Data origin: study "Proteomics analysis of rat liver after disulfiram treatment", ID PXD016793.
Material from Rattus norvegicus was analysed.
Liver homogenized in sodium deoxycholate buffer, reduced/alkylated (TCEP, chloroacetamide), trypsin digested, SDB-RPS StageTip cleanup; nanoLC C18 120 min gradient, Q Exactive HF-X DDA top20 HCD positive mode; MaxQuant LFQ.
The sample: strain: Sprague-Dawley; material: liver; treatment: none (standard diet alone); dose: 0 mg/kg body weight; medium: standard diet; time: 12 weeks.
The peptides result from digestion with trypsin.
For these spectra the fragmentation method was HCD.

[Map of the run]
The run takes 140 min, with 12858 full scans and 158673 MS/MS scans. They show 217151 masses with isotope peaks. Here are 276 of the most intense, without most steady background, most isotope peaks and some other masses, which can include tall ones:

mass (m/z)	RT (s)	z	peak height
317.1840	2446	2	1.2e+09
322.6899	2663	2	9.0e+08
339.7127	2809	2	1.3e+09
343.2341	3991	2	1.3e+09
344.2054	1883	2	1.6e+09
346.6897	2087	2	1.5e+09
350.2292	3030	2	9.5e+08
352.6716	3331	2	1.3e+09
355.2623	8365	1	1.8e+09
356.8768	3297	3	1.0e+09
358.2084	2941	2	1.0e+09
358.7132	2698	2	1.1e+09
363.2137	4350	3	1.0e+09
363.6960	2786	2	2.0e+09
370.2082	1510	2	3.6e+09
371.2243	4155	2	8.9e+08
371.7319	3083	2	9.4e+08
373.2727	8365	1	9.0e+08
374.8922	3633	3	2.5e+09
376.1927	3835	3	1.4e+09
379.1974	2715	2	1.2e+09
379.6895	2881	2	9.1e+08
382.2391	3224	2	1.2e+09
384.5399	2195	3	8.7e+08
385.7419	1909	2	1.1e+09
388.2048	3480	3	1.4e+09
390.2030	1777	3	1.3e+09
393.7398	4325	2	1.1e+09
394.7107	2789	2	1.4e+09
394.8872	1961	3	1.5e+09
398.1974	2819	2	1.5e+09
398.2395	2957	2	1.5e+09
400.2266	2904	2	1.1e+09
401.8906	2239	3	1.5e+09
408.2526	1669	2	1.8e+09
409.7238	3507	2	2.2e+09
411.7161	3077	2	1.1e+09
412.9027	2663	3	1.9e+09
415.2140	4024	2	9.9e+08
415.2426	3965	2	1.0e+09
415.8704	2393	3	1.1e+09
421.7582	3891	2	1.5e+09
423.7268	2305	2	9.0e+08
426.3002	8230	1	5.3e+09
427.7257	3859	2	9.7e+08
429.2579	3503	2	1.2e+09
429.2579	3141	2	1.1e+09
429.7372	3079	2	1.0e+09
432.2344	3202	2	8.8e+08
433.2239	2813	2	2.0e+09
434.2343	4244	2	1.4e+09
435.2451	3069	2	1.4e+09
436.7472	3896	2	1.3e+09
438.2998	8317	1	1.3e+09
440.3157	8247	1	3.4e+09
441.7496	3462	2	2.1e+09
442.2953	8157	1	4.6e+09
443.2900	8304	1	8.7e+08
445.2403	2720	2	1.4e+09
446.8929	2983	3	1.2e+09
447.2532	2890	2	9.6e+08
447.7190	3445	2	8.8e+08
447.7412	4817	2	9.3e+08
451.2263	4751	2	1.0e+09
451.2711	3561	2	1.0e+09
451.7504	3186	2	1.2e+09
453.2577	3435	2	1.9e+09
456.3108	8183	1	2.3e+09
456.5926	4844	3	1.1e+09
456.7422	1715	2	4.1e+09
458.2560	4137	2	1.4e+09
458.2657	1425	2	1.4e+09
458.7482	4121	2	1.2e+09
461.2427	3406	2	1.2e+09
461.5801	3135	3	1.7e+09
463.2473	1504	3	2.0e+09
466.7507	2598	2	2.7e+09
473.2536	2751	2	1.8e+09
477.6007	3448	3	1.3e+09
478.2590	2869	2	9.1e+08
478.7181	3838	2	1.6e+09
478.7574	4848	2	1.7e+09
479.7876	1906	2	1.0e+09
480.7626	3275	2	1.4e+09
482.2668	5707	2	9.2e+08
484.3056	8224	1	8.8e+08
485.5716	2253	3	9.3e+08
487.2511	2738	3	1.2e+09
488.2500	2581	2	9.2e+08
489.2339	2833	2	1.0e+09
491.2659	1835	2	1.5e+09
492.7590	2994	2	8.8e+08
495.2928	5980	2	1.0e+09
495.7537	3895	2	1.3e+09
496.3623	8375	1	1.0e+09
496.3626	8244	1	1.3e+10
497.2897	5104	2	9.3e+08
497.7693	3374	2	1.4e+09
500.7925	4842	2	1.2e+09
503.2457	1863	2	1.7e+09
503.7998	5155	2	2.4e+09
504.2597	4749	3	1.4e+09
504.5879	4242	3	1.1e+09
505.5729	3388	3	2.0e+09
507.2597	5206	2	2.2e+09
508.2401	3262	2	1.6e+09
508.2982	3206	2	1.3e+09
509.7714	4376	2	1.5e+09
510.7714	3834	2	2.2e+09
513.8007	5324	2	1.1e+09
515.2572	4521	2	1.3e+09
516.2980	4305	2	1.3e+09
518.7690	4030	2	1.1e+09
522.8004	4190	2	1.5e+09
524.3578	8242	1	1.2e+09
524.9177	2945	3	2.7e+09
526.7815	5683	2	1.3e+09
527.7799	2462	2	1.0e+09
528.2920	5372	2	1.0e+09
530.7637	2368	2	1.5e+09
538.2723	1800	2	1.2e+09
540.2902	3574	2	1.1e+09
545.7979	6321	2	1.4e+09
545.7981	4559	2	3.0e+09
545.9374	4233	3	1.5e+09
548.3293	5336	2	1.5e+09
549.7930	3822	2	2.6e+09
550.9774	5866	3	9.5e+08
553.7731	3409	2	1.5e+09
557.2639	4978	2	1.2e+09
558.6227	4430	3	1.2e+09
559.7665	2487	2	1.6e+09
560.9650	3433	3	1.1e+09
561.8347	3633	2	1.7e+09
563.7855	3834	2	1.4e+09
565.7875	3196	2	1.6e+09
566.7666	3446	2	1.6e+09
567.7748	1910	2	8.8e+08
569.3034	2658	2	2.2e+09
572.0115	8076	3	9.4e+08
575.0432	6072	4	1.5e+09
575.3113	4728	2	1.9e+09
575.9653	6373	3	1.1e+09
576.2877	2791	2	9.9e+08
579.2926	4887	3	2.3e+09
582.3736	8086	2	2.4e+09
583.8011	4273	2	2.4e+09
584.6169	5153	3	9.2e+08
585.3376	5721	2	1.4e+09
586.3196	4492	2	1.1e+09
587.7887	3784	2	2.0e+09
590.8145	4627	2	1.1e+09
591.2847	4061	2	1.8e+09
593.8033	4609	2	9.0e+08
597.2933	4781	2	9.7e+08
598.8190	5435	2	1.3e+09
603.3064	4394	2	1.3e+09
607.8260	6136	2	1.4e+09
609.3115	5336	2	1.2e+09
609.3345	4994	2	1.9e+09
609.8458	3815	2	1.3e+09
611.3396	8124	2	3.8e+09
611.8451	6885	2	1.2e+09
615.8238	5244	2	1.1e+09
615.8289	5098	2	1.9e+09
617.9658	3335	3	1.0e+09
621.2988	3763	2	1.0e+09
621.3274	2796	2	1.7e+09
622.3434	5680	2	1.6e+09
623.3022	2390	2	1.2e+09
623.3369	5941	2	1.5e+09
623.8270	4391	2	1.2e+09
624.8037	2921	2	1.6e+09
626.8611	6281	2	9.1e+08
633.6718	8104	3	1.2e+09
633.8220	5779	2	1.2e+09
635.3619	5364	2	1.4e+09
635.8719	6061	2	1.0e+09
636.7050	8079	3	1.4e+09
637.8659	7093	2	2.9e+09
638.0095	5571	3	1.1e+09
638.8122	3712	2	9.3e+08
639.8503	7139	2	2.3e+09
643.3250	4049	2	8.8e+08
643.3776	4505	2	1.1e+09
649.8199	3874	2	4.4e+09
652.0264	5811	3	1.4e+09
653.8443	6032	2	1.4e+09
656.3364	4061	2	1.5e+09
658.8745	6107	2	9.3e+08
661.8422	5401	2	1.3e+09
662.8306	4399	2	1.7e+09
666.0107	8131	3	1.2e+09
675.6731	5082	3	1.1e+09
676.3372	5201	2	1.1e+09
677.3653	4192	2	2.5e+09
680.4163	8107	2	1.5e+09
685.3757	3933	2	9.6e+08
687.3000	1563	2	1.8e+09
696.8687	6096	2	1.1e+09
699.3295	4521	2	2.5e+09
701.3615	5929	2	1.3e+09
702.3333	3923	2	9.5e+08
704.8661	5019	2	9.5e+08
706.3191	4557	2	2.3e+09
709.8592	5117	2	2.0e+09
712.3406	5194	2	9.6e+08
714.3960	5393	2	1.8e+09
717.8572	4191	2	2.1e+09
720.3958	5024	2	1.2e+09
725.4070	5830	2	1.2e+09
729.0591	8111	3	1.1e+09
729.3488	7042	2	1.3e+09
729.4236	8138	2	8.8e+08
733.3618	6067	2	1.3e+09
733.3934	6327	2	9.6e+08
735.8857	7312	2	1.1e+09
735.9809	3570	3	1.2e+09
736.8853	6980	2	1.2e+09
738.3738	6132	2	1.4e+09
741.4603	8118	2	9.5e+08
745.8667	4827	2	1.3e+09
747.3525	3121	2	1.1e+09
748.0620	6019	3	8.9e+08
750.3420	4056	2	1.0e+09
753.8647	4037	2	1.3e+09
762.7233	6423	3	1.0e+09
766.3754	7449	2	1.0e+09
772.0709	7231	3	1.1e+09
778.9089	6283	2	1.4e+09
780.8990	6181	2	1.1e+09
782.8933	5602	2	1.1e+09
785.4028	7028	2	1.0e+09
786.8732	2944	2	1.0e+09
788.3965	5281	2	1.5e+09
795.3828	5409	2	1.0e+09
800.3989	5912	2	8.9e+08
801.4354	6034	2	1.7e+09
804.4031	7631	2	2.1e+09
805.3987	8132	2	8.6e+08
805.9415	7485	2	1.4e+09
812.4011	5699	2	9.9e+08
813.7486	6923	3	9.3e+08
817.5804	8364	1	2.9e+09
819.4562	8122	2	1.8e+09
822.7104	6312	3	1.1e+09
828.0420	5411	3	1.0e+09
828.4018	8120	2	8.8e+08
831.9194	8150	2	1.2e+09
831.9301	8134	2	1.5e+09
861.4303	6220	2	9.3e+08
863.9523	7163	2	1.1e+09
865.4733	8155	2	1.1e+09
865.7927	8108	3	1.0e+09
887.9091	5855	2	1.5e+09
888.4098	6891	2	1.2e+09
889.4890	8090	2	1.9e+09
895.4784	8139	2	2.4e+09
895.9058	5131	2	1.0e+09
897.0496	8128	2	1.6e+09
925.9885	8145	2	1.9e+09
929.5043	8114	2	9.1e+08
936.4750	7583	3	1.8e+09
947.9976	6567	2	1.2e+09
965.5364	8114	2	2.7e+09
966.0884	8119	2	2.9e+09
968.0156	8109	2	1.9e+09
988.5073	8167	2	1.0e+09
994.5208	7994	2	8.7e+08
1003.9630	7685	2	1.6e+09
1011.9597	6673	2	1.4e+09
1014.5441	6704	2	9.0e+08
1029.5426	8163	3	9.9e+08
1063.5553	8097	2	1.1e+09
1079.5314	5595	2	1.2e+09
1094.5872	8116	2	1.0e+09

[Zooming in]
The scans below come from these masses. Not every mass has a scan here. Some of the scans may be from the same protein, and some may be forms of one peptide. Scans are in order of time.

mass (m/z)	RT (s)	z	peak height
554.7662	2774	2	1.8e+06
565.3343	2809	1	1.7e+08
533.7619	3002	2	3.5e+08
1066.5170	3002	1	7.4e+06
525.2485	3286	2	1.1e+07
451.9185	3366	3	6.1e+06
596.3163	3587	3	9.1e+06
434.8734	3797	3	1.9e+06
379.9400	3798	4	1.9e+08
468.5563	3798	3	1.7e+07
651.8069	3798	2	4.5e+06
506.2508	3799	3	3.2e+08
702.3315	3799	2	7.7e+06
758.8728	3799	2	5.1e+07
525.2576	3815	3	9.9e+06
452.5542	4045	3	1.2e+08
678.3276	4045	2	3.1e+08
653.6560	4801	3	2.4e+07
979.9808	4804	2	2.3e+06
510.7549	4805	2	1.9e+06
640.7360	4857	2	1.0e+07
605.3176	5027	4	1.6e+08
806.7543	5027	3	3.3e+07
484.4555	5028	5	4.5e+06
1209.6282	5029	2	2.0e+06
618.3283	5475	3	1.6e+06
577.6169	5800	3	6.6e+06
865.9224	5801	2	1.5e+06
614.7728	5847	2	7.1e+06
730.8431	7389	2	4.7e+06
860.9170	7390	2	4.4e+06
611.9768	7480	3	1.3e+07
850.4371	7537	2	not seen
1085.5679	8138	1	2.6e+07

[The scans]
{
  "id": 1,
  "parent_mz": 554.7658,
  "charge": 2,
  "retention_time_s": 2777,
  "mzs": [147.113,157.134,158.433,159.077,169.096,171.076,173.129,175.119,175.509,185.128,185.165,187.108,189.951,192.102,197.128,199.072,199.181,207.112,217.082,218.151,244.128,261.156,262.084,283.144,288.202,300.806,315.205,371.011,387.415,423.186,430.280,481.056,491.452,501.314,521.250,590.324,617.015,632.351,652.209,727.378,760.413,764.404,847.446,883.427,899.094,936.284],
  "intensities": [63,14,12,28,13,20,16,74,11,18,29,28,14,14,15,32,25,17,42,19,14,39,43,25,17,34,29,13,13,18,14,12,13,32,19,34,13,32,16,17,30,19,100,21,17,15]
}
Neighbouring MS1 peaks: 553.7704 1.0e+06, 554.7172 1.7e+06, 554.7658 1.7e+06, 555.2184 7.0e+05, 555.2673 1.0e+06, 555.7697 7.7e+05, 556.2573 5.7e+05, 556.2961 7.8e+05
Ions assigned: 175.119 is y1 +R, 430.280 is y4 +GVV, 501.314 is y5 +A, 632.351 is y6 +M, 760.413 is y7 +Q, 847.446 is y8 +S, 262.084 is b2 +TC[+57.0215]
Interpretation: TC[+57.0215]SQMAGVVR (0.99)

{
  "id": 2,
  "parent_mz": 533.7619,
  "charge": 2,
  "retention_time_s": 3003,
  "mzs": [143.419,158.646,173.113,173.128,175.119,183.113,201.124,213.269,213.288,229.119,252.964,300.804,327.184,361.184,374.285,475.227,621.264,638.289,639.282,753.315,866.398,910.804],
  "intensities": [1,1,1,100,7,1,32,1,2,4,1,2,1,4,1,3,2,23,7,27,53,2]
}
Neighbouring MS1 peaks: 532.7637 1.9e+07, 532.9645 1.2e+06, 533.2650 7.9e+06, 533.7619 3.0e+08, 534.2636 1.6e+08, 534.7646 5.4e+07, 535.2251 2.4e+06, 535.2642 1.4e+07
Ions assigned: 175.119 is y1 +R, 361.184 is y3 +GE, 475.227 is y4 +N, 638.289 is y5 +Y, 753.315 is y6 +D, 866.398 is y7 +I, 201.124 is b2 +TV, 621.264 is y5-NH3, 183.113 is b2-H2O, 173.128 is a2, 229.119 is internal ID
Interpretation: TVIDYNGER (0.99)

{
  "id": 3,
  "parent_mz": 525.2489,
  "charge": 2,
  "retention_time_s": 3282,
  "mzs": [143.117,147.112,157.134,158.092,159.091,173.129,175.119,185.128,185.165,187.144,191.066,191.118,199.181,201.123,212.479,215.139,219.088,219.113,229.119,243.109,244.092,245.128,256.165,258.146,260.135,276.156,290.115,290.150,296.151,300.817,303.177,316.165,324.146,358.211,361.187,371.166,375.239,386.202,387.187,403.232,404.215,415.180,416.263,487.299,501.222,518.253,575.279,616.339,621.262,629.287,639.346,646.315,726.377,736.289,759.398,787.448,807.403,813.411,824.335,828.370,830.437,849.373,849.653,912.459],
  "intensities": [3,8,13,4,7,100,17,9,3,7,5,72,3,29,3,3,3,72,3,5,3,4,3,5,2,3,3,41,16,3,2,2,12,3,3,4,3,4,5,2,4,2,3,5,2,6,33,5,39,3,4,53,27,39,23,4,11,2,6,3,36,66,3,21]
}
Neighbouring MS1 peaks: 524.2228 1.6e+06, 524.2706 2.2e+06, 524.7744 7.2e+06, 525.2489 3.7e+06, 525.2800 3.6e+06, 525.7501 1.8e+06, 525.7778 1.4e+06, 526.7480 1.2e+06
Against scan 2, the neutral mass is about 17.03 Da lighter. Recurring here: that scan's b2, y1 and y3. Shifted by that mass: that scan's y5 to 621.262, y6 to 736.289, y7 to 849.373.
Ions assigned: 175.119 is y1 +R, 361.187 is y3 +GE, 621.262 is y5 +YN[-17.0265], 736.289 is y6 +D, 849.373 is y7 +I, 201.123 is b2 +TV, 158.092 is y1-NH3, 173.129 is a2
Interpretation: TVIDYN[-17.0265]GER (0.65)

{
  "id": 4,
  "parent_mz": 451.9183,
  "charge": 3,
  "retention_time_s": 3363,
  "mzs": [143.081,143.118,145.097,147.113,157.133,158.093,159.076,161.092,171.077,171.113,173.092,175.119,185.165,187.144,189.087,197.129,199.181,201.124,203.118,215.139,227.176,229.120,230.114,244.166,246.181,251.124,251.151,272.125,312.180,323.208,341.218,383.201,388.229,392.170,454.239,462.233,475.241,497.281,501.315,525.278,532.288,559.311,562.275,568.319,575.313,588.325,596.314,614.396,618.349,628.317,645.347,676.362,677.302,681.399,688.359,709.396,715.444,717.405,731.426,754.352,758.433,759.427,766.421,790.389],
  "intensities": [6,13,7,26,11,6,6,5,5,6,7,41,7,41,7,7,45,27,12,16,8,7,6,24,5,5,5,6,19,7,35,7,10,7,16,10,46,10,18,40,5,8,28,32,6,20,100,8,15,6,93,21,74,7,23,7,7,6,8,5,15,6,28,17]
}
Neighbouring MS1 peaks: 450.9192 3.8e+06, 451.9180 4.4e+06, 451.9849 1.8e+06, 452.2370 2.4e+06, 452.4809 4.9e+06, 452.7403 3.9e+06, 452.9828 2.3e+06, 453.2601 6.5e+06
Ions assigned: 175.119 is y1 +R, 312.180 is y2 +H, 475.241 is y3 +Y, 588.325 is y4 +L, 645.347 is y5 +G, 758.433 is y6 +L, 383.201 is b3 +RPE, 454.239 is b4 +A, 525.278 is b5 +A, 596.314 is b6 +A, 709.396 is b7 +L, 766.421 is b8 +G, 158.093 is y1-NH3, 628.317 is y5-NH3, 497.281 is a5, 568.319 is a6, 681.399 is a7, 272.125 is internal EAA
Interpretation: RPEAAALGLYHR (0.99)

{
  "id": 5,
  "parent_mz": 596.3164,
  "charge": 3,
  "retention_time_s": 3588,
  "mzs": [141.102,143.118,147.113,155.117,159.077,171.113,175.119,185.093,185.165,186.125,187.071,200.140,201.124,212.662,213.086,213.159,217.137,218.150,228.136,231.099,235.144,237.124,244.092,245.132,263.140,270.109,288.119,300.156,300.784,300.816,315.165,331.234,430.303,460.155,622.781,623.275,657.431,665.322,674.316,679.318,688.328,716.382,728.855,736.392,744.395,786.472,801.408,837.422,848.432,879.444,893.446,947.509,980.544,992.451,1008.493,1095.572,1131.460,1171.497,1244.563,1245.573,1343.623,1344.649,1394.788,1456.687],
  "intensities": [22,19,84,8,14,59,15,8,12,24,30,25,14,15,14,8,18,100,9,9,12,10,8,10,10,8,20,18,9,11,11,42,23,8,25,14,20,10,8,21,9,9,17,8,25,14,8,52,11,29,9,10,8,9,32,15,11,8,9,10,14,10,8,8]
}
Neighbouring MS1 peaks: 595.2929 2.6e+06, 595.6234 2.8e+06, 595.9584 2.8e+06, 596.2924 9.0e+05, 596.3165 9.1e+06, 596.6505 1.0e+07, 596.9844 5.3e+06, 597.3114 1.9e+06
Ions assigned: 147.113 is y1 +K, 218.150 is y2 +A, 331.234 is y3 +I, 430.303 is y4 +V, 657.431 is y6 +NI, 786.472 is y7 +E, 980.544 is y8 +H[+57.0215], 1095.572 is y9 +D, 744.395 is y12++ +TYK, 837.422 is y14++ +GE, 171.113 is b2 +LG, 300.156 is b3 +E, 1244.563 is b10, 622.781 is b10++, 679.318 is b11++ +I, 1456.687 is b12 +V, 728.855 is b12++, 200.140 is y2-H2O, 201.124 is y2-NH3, 143.118 is a2, 159.077 is internal GE-CO, 185.165 is internal IV-CO, 187.071 is internal GE, 213.086 is internal ET-H2O, 213.159 is internal IV, 228.136 is internal NI, 231.099 is internal ET, 244.092 is internal EN, 270.109 is internal GET-H2O, 288.119 is internal GET, 1245.573 is b10 13C
Interpretation: LGETYKDH[+57.0215]ENIVIAK (0.75)

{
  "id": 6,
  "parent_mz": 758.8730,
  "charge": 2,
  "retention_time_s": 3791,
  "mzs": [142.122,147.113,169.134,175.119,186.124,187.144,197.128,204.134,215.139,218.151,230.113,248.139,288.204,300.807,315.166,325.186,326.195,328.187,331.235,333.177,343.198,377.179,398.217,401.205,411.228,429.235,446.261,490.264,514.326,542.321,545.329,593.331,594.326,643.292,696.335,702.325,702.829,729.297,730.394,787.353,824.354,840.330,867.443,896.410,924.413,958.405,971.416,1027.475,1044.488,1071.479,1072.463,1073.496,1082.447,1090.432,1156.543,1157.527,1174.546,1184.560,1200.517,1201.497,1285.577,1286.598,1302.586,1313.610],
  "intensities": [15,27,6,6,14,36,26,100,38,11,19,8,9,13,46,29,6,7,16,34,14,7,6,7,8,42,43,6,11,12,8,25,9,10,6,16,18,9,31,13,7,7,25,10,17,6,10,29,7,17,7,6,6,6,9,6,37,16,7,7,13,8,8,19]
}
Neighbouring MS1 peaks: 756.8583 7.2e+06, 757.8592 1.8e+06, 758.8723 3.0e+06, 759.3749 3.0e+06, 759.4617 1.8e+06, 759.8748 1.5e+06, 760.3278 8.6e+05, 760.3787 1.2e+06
Ions assigned: 147.113 is y1 +K, 204.134 is y2 +G, 333.177 is y3 +E, 446.261 is y4 +L, 593.331 is y5 +F, 730.394 is y6 +H, 867.443 is y7 +H, 1027.475 is y8 +C[+57.0215], 1174.546 is y9 +F, 1302.586 is y10 +Q, 702.325 is y11++ +T, 215.139 is b2 +IT, 343.198 is b3 +Q, 490.264 is b4 +F, 787.353 is b6 +C[+57.0215]H, 924.413 is b7 +H, 1071.479 is b8 +F, 1184.560 is b9 +L, 1313.610 is b10 +E, 186.124 is y2-H2O, 315.166 is y3-H2O, 429.235 is y4-NH3, 1156.543 is y9-H2O, 1157.527 is y9-NH3, 1285.577 is y10-NH3, 643.292 is y10-NH3++, 197.128 is b2-H2O, 325.186 is b3-H2O, 187.144 is a2, 230.113 is internal TQ, 377.179 is internal TQF, 398.217 is internal HFL, 702.829 is y11++ 13C
Interpretation: ITQFC[+57.0215]HHFLEGK (0.99)

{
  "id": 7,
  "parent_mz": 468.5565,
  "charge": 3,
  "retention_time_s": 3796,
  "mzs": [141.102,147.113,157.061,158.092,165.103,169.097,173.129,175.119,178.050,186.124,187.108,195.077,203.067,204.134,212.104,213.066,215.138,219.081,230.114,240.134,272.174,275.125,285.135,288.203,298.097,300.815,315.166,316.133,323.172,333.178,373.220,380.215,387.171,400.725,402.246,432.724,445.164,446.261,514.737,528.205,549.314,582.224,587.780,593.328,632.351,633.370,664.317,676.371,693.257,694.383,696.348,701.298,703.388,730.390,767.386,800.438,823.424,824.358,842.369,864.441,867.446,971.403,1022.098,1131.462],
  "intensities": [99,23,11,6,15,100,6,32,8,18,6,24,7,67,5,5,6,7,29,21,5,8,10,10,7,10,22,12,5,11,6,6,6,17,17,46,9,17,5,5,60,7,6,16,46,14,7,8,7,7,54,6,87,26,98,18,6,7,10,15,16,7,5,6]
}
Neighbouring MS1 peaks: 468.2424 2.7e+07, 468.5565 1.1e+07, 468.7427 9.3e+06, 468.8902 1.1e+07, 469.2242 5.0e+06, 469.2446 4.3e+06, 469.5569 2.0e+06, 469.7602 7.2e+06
Compared with scan 6, the neutral mass is about 113.08 Da lighter. The two peak together, so the shorter may have broken off the longer in the ion source. Shared peaks include that scan's y1, y2, y3, y4, y5, y6 and y7. Shifted by that mass: that scan's b3 to 230.114 (b2 here).
Ions assigned: 147.113 is y1 +K, 204.134 is y2 +G, 333.178 is y3 +E, 446.261 is y4 +L, 593.328 is y5 +F, 730.390 is y6 +H, 867.446 is y7 +H, 587.780 is y9++ +FC[+57.0215], 230.114 is b2 +TQ, 186.124 is y2-H2O, 187.108 is y2-NH3, 315.166 is y3-H2O, 212.104 is b2-H2O
Interpretation: TQFC[+57.0215]HHFLEGK (0.99)

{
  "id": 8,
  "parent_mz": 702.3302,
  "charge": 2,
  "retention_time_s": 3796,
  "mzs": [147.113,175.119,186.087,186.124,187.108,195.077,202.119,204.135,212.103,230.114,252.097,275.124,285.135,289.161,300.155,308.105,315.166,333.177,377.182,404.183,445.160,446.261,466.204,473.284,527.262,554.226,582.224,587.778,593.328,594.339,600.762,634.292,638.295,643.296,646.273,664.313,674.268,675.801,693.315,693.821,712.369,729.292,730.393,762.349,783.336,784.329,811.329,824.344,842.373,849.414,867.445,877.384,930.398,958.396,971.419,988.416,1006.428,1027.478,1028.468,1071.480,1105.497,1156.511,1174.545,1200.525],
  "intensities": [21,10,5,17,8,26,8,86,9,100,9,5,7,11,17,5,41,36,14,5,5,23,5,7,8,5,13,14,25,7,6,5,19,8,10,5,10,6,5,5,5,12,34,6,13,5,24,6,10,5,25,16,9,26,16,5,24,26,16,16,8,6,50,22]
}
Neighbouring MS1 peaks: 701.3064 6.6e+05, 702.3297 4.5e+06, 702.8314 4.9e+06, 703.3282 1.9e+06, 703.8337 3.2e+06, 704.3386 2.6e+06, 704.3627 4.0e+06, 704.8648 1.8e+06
Same neutral mass as scan 7, in a different charge state and at about the same time. Recurring here: that scan's y1, y2, y3, y4, y5, y6, y7 and y9++.
Ions assigned: 147.113 is y1 +K, 204.135 is y2 +G, 333.177 is y3 +E, 446.261 is y4 +L, 593.328 is y5 +F, 730.393 is y6 +H, 867.445 is y7 +H, 1027.478 is y8 +C[+57.0215], 1174.545 is y9 +F, 587.778 is y9++, 230.114 is b2 +TQ, 377.182 is b3 +F, 674.268 is b5 +C[+57.0215]H, 811.329 is b6 +H, 958.396 is b7 +F, 1071.480 is b8 +L, 1200.525 is b9 +E, 600.762 is b9++, 186.124 is y2-H2O, 187.108 is y2-NH3, 315.166 is y3-H2O, 643.296 is y10-NH3++, 212.103 is b2-H2O, 202.119 is a2, 646.273 is a5, 783.336 is a6, 930.398 is a7, 693.821 is parent-NH3++, 275.124 is internal HH, 285.135 is internal HF, 300.155 is internal LEG, 308.105 is internal FC[+57.0215], 527.262 is internal HFLE, 582.224 is internal FC[+57.0215]HH
Interpretation: TQFC[+57.0215]HHFLEGK (0.99)

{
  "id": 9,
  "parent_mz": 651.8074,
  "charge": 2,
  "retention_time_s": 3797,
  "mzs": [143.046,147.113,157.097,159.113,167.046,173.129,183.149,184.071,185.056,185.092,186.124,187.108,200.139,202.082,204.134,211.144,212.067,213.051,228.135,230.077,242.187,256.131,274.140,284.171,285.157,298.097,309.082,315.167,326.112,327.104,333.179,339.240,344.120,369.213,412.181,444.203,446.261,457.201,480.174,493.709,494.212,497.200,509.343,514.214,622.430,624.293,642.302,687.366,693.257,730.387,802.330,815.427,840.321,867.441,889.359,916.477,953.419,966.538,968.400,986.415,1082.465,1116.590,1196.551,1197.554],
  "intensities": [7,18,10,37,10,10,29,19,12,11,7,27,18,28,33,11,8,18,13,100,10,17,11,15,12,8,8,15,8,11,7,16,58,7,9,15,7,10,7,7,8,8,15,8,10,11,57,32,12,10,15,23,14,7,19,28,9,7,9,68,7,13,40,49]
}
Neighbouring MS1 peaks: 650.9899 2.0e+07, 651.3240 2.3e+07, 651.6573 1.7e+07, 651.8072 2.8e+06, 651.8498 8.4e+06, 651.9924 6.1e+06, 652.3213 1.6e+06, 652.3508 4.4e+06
Against scan 8, this peptide measures about 101.05 Da lighter. The two peak together, so the shorter may have broken off the longer in the ion source. Shared peaks include that scan's y1, y2, y3, y4, y6 and y7.
Ions assigned: 147.113 is y1 +K, 204.134 is y2 +G, 333.179 is y3 +E, 446.261 is y4 +L, 730.387 is y6 +HF, 867.441 is y7 +H, 186.124 is y2-H2O, 187.108 is y2-NH3, 315.167 is y3-H2O, 693.257 is b5-NH3, 840.321 is b6-NH3, 953.419 is b7-NH3
Interpretation: QFC[+57.0215]HHFLEGK (0.90)

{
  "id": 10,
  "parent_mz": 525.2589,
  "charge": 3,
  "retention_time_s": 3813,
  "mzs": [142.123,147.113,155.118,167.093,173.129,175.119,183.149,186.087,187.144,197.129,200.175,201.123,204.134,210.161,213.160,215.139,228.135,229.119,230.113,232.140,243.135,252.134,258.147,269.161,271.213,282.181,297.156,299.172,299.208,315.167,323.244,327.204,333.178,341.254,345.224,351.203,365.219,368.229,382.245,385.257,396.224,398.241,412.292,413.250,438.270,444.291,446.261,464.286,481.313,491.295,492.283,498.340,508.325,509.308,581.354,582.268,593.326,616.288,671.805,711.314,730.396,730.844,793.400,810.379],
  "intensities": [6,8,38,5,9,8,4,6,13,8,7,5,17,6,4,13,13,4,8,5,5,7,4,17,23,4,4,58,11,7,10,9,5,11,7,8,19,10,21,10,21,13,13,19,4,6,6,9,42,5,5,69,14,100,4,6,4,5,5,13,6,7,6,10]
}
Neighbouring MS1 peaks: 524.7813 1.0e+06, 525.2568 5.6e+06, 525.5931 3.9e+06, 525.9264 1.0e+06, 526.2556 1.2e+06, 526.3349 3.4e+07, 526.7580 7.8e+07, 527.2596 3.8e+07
Ions assigned: 147.113 is y1 +K, 204.134 is y2 +G, 333.178 is y3 +E, 167.093 is y3++, 446.261 is y4 +L, 593.326 is y5 +F, 730.396 is y6 +H, 616.288 is y9++ +FC[+57.0215]H[+57.0215], 730.844 is y11++ +TQ, 215.139 is b2 +IT, 315.167 is y3-H2O, 671.805 is y10-NH3++, 197.129 is b2-H2O, 187.144 is a2
Interpretation: ITQFC[+57.0215]H[+57.0215]HFLEGK (0.35)

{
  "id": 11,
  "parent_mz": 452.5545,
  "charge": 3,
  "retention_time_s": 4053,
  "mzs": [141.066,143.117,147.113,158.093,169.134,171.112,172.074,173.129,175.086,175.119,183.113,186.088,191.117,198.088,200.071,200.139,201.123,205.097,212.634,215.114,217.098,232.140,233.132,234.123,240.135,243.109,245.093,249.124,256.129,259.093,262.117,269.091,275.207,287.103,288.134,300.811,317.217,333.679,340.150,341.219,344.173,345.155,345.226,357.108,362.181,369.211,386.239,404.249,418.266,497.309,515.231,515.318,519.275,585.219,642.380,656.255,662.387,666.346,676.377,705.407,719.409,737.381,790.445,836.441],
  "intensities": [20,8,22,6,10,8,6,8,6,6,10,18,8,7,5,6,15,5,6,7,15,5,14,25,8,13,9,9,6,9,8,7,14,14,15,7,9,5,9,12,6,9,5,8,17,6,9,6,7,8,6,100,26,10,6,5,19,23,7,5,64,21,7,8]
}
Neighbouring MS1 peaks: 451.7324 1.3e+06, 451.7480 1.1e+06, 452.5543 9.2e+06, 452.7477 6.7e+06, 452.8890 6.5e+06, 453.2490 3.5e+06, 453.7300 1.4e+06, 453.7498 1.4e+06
Ions assigned: 147.113 is y1 +K, 275.207 is y2 +K, 404.249 is y3 +E, 519.275 is y4 +D, 666.346 is y5 +F, 333.679 is y5++, 737.381 is y6 +A, 836.441 is y7 +V, 262.117 is b2 +NF, 386.239 is y3-H2O, 245.093 is b2-NH3, 234.123 is a2
Interpretation: NFEEVAFDEKK (0.99)

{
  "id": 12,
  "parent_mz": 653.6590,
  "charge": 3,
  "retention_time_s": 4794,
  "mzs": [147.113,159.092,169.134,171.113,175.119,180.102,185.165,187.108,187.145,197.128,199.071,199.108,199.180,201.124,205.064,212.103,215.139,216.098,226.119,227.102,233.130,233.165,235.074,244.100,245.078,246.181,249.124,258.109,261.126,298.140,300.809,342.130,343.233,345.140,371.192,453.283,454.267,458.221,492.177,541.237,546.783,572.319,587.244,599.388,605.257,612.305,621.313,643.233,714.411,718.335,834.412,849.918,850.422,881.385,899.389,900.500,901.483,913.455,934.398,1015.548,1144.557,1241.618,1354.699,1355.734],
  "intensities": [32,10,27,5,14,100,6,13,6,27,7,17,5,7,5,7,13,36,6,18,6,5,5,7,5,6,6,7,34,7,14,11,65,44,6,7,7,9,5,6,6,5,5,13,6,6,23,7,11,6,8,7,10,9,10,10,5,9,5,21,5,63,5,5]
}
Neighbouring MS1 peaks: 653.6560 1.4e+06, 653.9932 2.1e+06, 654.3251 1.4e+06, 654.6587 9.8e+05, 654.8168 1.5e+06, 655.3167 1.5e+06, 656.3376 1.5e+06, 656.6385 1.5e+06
Ions assigned: 147.113 is y1 +K, 246.181 is y2 +V, 343.233 is y3 +P, 599.388 is y5 +KQ, 714.411 is y6 +D, 900.500 is y7 +W, 1144.557 is y9 +ED, 1241.618 is y10 +P, 621.313 is y10++, 1354.699 is y11 +L, 849.918 is y14++ +SQE, 261.126 is b2 +LM[+15.9949], 605.257 is b5 +SQE, 718.335 is b6 +L, 453.283 is y4-H2O, 454.267 is y4-NH3, 612.305 is y10-H2O++, 197.128 is b2-CH4SO, 587.244 is b5-H2O, 233.130 is a2, 342.130 is internal PED, 345.140 is internal SQE, 371.192 is internal QEL, 458.221 is internal SQEL, 492.177 is internal M[+15.9949]SQE, 643.233 is internal PEDWD, 159.092 is imm(W), 850.422 is y14++ 13C
Interpretation: LM[+15.9949]SQELPEDWDKQPVK (0.99)

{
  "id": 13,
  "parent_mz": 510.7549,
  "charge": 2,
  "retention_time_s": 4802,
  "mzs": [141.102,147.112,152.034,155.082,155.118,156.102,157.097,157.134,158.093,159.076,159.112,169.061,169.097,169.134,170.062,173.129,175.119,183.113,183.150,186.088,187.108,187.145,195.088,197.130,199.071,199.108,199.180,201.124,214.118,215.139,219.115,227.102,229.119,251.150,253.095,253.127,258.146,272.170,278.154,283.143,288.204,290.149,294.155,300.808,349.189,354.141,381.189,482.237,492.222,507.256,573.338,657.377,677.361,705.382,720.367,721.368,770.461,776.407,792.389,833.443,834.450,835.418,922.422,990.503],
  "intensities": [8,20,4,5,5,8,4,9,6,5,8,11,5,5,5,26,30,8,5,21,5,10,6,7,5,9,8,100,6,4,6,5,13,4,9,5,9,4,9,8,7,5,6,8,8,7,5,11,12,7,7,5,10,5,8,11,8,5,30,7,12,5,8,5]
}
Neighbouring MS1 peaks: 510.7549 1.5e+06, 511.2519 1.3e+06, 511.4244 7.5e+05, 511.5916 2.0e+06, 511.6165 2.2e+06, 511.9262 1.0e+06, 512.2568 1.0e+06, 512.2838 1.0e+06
Ions assigned: 147.112 is y1 +K, 278.154 is y2 +M, 349.189 is y3 +A, 507.256 is y5 +SA, 677.361 is y7 +GL, 792.389 is y8 +D, 229.119 is b2 +DI, 201.124 is a2, 258.146 is internal GLS
Interpretation: DIDGLSAAMK (0.99)

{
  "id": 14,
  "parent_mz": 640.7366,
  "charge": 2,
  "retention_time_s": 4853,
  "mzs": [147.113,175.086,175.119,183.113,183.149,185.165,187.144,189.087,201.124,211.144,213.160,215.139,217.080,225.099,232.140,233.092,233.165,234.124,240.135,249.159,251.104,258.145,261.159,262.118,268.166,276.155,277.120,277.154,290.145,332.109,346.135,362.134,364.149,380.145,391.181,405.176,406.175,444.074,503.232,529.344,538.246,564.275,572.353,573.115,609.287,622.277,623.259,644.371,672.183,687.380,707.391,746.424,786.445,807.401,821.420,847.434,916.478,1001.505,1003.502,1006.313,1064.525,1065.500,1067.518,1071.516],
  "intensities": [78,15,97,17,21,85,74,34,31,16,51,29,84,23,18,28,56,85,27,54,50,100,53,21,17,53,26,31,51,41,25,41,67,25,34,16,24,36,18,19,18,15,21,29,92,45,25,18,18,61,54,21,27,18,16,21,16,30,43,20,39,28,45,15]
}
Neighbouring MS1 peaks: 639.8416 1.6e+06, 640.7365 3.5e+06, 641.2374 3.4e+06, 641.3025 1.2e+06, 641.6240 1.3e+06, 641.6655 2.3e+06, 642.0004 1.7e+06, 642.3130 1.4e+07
Ions assigned: 147.113 is y1 +K, 276.155 is y2 +E, 391.181 is y3 +D, 538.246 is y4 +F, 609.287 is y5 +A, 262.118 is b2 +NF, 444.074 is b3 +E[+52.9115], 573.115 is b4 +E, 672.183 is b5 +V, 258.145 is y2-H2O, 234.124 is a2
Interpretation: NFEEVAFDEK, carrying an iron(III) ion in place of three protons (+52.911 Da) at an undetermined site (0.90)

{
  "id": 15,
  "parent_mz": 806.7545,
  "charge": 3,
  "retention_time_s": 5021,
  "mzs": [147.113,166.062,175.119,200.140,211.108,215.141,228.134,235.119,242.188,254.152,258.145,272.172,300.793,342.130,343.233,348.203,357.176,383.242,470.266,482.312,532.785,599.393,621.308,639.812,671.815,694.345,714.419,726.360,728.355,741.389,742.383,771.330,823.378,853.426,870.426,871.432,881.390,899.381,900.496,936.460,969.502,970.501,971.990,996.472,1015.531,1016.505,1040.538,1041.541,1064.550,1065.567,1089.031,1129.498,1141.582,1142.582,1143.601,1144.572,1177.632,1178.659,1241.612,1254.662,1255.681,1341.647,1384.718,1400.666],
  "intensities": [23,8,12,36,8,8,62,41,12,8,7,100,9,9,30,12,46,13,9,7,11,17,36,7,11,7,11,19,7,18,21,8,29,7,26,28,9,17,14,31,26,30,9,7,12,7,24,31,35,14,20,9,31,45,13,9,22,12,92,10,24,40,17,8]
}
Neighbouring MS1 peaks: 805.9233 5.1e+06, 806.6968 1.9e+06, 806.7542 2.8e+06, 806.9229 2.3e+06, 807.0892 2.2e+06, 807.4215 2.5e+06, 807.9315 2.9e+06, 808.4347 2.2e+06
Compared with scan 12, the neutral mass is about 459.29 Da heavier. The peaks in common include scan 12's y1, y3, y5, y6, y7, y9, y10 and y10++. Shifted by that mass: scan 12's b5 to 1064.550 (b9 here), b6 to 1177.632 (b10 here).
Ions assigned: 147.113 is y1 +K, 343.233 is y3 +PV, 599.393 is y5 +KQ, 714.419 is y6 +D, 900.496 is y7 +W, 1015.531 is y8 +D, 1144.572 is y9 +E, 1241.612 is y10 +P, 621.308 is y10++, 742.383 is y12++ +EL, 971.990 is y16++, 1089.031 is y18++ +PH, 726.360 is y18+++, 242.188 is b2 +IK, 1064.550 is b9, 532.785 is b9++, 1177.632 is b10 +L, 342.130 is internal PED, 348.203 is internal PHL, 771.330 is internal PEDWDK
Interpretation: IKPHLMSQELPEDWDKQPVK (0.99)
Further peaks fit a co-eluting peptide: NLELTAVEGSDVHVK [z=2] - 228.134 is b2, 357.176 is b3, 383.242 is y3, 470.266 is b4, 482.312 is y4, 741.389 is y7, 969.502 is y9, 1040.538 is y10, 1141.582 is y11

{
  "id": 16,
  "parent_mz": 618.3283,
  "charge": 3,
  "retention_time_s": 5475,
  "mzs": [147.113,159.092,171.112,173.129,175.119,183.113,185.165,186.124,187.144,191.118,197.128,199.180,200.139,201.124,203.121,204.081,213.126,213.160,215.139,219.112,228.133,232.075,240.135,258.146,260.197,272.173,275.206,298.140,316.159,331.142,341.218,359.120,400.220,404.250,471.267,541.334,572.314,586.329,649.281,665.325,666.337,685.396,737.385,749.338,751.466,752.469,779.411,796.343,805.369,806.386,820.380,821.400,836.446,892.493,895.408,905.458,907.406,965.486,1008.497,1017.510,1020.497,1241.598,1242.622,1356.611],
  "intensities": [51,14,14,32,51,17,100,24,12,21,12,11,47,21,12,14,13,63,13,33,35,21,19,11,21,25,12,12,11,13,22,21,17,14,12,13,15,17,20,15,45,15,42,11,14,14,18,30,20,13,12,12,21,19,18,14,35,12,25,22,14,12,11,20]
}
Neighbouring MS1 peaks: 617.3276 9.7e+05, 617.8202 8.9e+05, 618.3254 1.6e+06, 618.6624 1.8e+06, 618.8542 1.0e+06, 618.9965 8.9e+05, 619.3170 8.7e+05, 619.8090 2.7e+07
Against scan 11, this peptide measures about 497.32 Da heavier. Recurring here: scan 11's y1, y2, y3, y5, y6 and y7.
Ions assigned: 147.113 is y1 +K, 275.206 is y2 +K, 404.250 is y3 +E, 666.337 is y5 +FD, 737.385 is y6 +A, 836.446 is y7 +V, 965.486 is y8 +E, 1241.598 is y10 +FE, 1356.611 is y11 +N[+0.9840], 213.160 is b2 +VL, 1017.510 is b9, 185.165 is a2
Interpretation: VLVGKN[+0.9840]FEEVAFDEKK (0.98)

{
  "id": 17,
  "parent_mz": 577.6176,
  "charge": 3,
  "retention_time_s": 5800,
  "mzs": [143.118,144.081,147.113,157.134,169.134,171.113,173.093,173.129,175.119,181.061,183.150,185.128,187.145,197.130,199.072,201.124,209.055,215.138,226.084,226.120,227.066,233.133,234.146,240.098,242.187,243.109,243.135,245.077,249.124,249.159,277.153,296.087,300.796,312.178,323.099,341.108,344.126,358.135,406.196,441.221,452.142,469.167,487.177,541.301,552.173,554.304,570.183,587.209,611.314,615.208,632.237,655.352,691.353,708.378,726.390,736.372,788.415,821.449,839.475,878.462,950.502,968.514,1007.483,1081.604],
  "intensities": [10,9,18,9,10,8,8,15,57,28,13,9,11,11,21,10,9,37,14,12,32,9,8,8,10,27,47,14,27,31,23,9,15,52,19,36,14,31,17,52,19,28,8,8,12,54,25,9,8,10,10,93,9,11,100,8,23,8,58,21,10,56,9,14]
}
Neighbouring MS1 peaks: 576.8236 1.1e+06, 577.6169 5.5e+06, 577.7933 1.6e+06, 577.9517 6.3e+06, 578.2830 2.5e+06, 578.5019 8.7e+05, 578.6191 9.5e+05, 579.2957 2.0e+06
Ions assigned: 175.119 is y1 +R, 312.178 is y2 +H, 441.221 is y3 +E, 554.304 is y4 +L, 655.352 is y5 +T, 726.390 is y6 +A, 839.475 is y7 +L, 968.514 is y8 +E, 1081.604 is y9 +L, 541.301 is y9++, 245.077 is b2 +ED, 487.177 is b4 +NQ, 708.378 is y6-H2O, 950.502 is y8-H2O, 227.066 is b2-H2O, 341.108 is b3-H2O, 469.167 is b4-H2O, 632.237 is b5-H2O, 157.134 is internal LA-CO, 173.093 is internal AT, 185.128 is internal LA, 187.145 is internal TL-CO, 197.130 is internal TL-H2O, 215.138 is internal TL, 243.109 is internal NQ, 243.135 is internal LE, 249.159 is internal YL-CO, 277.153 is internal YL, 358.135 is internal DNQ, 406.196 is internal YLE
Interpretation: EDNQYLELATLEHR (0.99)

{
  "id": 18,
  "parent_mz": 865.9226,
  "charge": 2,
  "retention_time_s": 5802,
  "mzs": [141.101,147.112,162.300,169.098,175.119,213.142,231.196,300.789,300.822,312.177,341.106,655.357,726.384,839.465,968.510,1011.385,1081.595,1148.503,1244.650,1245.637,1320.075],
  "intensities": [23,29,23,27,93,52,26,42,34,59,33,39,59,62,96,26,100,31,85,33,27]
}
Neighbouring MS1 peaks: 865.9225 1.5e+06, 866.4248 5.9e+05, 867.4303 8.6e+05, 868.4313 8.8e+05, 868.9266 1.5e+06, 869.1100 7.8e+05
The same neutral mass as scan 17, at another charge and at about the same time. Recurring here: that scan's y1, y2, y5, y6, y7, y8 and y9.
Ions assigned: 175.119 is y1 +R, 312.177 is y2 +H, 655.357 is y5 +TLE, 726.384 is y6 +A, 839.465 is y7 +L, 968.510 is y8 +E, 1081.595 is y9 +L, 1244.650 is y10 +Y, 341.106 is b3-H2O
Interpretation: EDNQYLELATLEHR (0.99)

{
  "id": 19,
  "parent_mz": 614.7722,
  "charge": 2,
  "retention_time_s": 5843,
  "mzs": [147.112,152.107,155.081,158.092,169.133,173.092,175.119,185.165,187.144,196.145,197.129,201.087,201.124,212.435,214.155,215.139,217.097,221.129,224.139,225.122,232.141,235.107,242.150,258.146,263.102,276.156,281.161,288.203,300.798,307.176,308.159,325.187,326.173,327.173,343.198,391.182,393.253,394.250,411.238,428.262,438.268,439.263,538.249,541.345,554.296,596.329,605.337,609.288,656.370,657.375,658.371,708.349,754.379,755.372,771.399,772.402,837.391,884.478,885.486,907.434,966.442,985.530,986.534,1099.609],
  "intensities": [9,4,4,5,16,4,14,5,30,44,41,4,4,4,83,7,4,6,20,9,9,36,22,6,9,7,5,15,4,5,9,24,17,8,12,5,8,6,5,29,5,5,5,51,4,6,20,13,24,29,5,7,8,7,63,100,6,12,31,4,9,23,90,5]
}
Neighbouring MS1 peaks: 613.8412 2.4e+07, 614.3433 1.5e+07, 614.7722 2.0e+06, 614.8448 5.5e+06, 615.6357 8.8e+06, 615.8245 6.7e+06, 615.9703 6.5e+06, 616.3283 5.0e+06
Compared with scan 14, this peptide measures about 51.93 Da lighter. Shared peaks include that scan's y1, y2, y3, y4 and y5.
Ions assigned: 147.112 is y1 +K, 276.156 is y2 +E, 391.182 is y3 +D, 538.249 is y4 +F, 609.288 is y5 +A, 708.349 is y6 +V, 837.391 is y7 +E, 966.442 is y8 +E, 263.102 is b2 +N[+0.9840]F, 258.146 is y2-H2O, 235.107 is a2
Interpretation: N[+0.9840]FEEVAFDEK (0.90)

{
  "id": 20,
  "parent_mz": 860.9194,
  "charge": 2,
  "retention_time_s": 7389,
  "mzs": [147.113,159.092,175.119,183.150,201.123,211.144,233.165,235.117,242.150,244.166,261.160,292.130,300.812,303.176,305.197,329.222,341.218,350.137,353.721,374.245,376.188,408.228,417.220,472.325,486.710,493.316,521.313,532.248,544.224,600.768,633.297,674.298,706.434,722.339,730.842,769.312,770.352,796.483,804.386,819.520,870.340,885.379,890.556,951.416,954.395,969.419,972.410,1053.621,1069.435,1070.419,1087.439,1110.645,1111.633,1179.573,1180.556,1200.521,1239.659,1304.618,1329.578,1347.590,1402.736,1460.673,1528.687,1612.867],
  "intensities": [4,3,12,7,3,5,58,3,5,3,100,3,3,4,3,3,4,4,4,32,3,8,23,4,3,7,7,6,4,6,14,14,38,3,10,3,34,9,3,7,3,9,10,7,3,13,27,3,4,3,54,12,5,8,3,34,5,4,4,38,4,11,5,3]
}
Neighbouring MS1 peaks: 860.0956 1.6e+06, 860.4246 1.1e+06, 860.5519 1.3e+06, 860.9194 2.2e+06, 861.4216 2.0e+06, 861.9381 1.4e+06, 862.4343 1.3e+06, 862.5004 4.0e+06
Ions assigned: 175.119 is y1 +R, 303.176 is y2 +Q, 417.220 is y3 +N, 532.248 is y4 +D, 633.297 is y5 +T, 770.352 is y6 +H, 885.379 is y7 +D, 972.410 is y8 +S, 486.710 is y8++, 1087.439 is y9 +D, 544.224 is y9++, 1200.521 is y10 +I, 600.768 is y10++, 1347.590 is y11 +F, 674.298 is y11++, 1460.673 is y12 +I, 730.842 is y12++, 804.386 is y13++ +F, 261.160 is b2 +LF, 374.245 is b3 +I, 521.313 is b4 +F, 1304.618 is b11, 954.395 is y8-H2O, 1069.435 is y9-H2O, 1070.419 is y9-NH3, 1329.578 is y11-H2O, 233.165 is a2, 493.316 is a4, 376.188 is internal FID, 408.228 is internal FIF
Interpretation: LFIFIDSDHTDNQR (0.99)

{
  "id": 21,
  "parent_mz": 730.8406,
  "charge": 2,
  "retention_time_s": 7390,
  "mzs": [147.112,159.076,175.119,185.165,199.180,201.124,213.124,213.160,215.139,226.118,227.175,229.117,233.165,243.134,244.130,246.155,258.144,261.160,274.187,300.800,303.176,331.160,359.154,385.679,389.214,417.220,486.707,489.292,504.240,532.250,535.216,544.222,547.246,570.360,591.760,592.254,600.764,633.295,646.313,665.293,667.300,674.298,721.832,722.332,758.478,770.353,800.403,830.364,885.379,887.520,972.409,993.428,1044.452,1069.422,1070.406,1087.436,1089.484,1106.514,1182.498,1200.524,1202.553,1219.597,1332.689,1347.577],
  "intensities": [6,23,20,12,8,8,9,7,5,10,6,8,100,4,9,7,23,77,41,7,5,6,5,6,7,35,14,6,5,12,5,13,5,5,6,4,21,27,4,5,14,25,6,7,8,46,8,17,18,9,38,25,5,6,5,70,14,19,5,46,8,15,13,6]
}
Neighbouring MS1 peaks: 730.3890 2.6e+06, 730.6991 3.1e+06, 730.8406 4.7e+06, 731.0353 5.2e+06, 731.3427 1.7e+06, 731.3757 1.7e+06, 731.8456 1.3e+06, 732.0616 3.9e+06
Against scan 20, this peptide measures about 260.16 Da lighter. The two peak together, so the shorter may have broken off the longer in the ion source. The peaks in common include scan 20's y8, y8++, y9, y9++, y10, y10++, y11 and y11++. Moved by the same mass: scan 20's b11 to 1044.452 (b9 here).
Ions assigned: 175.119 is y1 +R, 303.176 is y2 +Q, 417.220 is y3 +N, 532.250 is y4 +D, 633.295 is y5 +T, 770.353 is y6 +H, 385.679 is y6++, 885.379 is y7 +D, 972.409 is y8 +S, 486.707 is y8++, 1087.436 is y9 +D, 544.222 is y9++, 1200.524 is y10 +I, 600.764 is y10++, 1347.577 is y11 +F, 674.298 is y11++, 261.160 is b2 +IF, 1044.452 is b9, 1069.422 is y9-H2O, 1070.406 is y9-NH3, 535.216 is y9-H2O++, 1182.498 is y10-H2O, 591.760 is y10-H2O++, 592.254 is y10-NH3++, 665.293 is y11-H2O++, 233.165 is a2, 721.832 is parent-H2O++, 722.332 is parent-NH3++, 201.124 is internal ID-CO, 229.117 is internal ID
Interpretation: IFIDSDHTDNQR (0.99)

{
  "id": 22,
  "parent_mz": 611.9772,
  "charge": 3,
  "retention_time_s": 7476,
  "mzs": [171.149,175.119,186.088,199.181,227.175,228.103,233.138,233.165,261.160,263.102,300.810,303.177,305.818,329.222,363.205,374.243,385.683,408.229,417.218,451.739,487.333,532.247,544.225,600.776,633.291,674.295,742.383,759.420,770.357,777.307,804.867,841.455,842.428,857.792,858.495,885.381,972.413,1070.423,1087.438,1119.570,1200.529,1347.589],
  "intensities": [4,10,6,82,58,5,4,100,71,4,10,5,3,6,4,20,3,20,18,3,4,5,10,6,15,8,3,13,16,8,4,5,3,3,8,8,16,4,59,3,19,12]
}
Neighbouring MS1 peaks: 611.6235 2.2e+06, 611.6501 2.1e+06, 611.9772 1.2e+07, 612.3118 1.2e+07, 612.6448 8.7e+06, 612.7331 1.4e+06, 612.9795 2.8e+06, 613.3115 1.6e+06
Relative to scan 20, the neutral mass is about 113.09 Da heavier. The peaks in common include scan 20's y6, y7, y8, y9, y9++, y10, y11 and y11++. Shifted by that mass: that scan's b2 to 374.243 (b3 here), b3 to 487.333 (b4 here).
Ions assigned: 175.119 is y1 +R, 303.177 is y2 +Q, 417.218 is y3 +N, 532.247 is y4 +D, 633.291 is y5 +T, 770.357 is y6 +H, 385.683 is y6++, 885.381 is y7 +D, 972.413 is y8 +S, 1087.438 is y9 +D, 544.225 is y9++, 1200.529 is y10 +I, 1347.589 is y11 +F, 674.295 is y11++, 227.175 is b2 +IL, 374.243 is b3 +F, 487.333 is b4 +I, 1070.423 is y9-NH3, 199.181 is a2, 233.165 is internal LF-CO, 261.160 is internal LF, 408.229 is internal FIF
Interpretation: ILFIFIDSDHTDNQR (0.99)

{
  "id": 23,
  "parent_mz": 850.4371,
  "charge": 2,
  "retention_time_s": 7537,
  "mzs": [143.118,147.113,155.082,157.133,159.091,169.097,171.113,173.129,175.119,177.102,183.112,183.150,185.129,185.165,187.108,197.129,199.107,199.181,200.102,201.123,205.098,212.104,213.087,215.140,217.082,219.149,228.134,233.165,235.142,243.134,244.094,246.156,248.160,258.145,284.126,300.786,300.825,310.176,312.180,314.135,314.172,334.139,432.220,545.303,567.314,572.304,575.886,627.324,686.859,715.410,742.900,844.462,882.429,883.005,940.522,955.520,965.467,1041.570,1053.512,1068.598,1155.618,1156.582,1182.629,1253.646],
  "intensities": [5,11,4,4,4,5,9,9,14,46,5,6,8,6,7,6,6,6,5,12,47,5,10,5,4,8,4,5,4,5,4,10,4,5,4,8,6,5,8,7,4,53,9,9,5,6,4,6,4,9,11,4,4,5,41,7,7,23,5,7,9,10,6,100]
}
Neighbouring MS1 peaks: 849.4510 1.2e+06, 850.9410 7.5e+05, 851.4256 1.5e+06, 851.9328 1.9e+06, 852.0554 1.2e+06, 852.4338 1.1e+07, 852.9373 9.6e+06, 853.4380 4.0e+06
Ions assigned: 175.119 is y1 +R, 246.156 is y2 +A, 432.220 is y4 +GE, 545.303 is y5 +I, 715.410 is y7 +GL, 940.522 is y9 +PQ, 1041.570 is y10 +T, 1253.646 is y12 +PD, 627.324 is y12++, 205.098 is b2 +GF, 334.139 is b3 +E, 177.102 is a2, 143.118 is internal GL-CO, 171.113 is internal GL, 199.107 is internal TP, 213.087 is internal PD, 215.140 is internal EL-CO, 217.082 is internal DT, 243.134 is internal EL, 314.135 is internal PDT
Interpretation: GFELPDTPQGLIGEAR (0.99)

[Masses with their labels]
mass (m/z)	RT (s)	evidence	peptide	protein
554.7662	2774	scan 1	TC[+57.0215]SQMAGVVR	Ccdc51
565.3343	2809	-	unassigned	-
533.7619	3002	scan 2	TVIDYNGER	P4hb
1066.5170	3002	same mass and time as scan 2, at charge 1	TVIDYNGER	P4hb
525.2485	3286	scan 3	TVIDYN[-17.0265]GER (uncertain)	P4hb, if the peptide is right
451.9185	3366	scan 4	RPEAAALGLYHR	Ccdc51
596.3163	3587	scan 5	LGETYKDH[+57.0215]ENIVIAK (uncertain)	P4hb, if the peptide is right
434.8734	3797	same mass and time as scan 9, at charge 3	QFC[+57.0215]HHFLEGK	P4hb
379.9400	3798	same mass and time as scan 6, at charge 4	ITQFC[+57.0215]HHFLEGK	P4hb
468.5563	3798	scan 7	TQFC[+57.0215]HHFLEGK	P4hb
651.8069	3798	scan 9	QFC[+57.0215]HHFLEGK	P4hb
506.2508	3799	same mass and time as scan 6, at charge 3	ITQFC[+57.0215]HHFLEGK	P4hb
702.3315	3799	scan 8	TQFC[+57.0215]HHFLEGK	P4hb
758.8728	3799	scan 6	ITQFC[+57.0215]HHFLEGK	P4hb
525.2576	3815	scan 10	ITQFC[+57.0215]H[+57.0215]HFLEGK (only a guess)	P4hb, if the peptide is right
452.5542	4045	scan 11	NFEEVAFDEKK	P4hb
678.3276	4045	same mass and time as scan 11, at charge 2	NFEEVAFDEKK	P4hb
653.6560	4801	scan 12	LM[+15.9949]SQELPEDWDKQPVK	P4hb
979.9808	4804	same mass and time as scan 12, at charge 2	LM[+15.9949]SQELPEDWDKQPVK	P4hb
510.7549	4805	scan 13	DIDGLSAAMK	Ccdc51
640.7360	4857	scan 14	NFEEVAFDEK with an iron(III) ion in place of three protons (+52.911 Da); the site is not settled	P4hb
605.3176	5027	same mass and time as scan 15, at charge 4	IKPHLMSQELPEDWDKQPVK	P4hb
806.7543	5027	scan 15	IKPHLMSQELPEDWDKQPVK	P4hb
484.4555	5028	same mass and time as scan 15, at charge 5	IKPHLMSQELPEDWDKQPVK	P4hb
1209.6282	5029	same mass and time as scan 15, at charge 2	IKPHLMSQELPEDWDKQPVK	P4hb
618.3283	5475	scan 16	VLVGKN[+0.9840]FEEVAFDEKK	P4hb
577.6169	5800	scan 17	EDNQYLELATLEHR	Ccdc51
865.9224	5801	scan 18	EDNQYLELATLEHR	Ccdc51
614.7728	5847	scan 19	N[+0.9840]FEEVAFDEK	P4hb
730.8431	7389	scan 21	IFIDSDHTDNQR	P4hb
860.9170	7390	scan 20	LFIFIDSDHTDNQR	P4hb
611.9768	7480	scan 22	ILFIFIDSDHTDNQR	P4hb
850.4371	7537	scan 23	GFELPDTPQGLIGEAR	Eng
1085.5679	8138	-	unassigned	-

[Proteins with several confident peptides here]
- Scans 1, 4, 13, 17 and 18: 4 peptides of Mitochondrial potassium channel (Ccdc51, Q5PPN7). These scans cover residues 48-59, 143-156, 294-303 and 329-338 of its 410 residues.
- Scans 2, 6, 7, 8, 9, 11, 12, 14, 15, 16, 19, 20, 21 and 22: 12 peptides of Protein disulfide-isomerase (P4hb, P04785). These scans cover residues 288-302, 341-388 and 455-463 of its 509 residues. Scans 3, 5 and 10 may belong here too.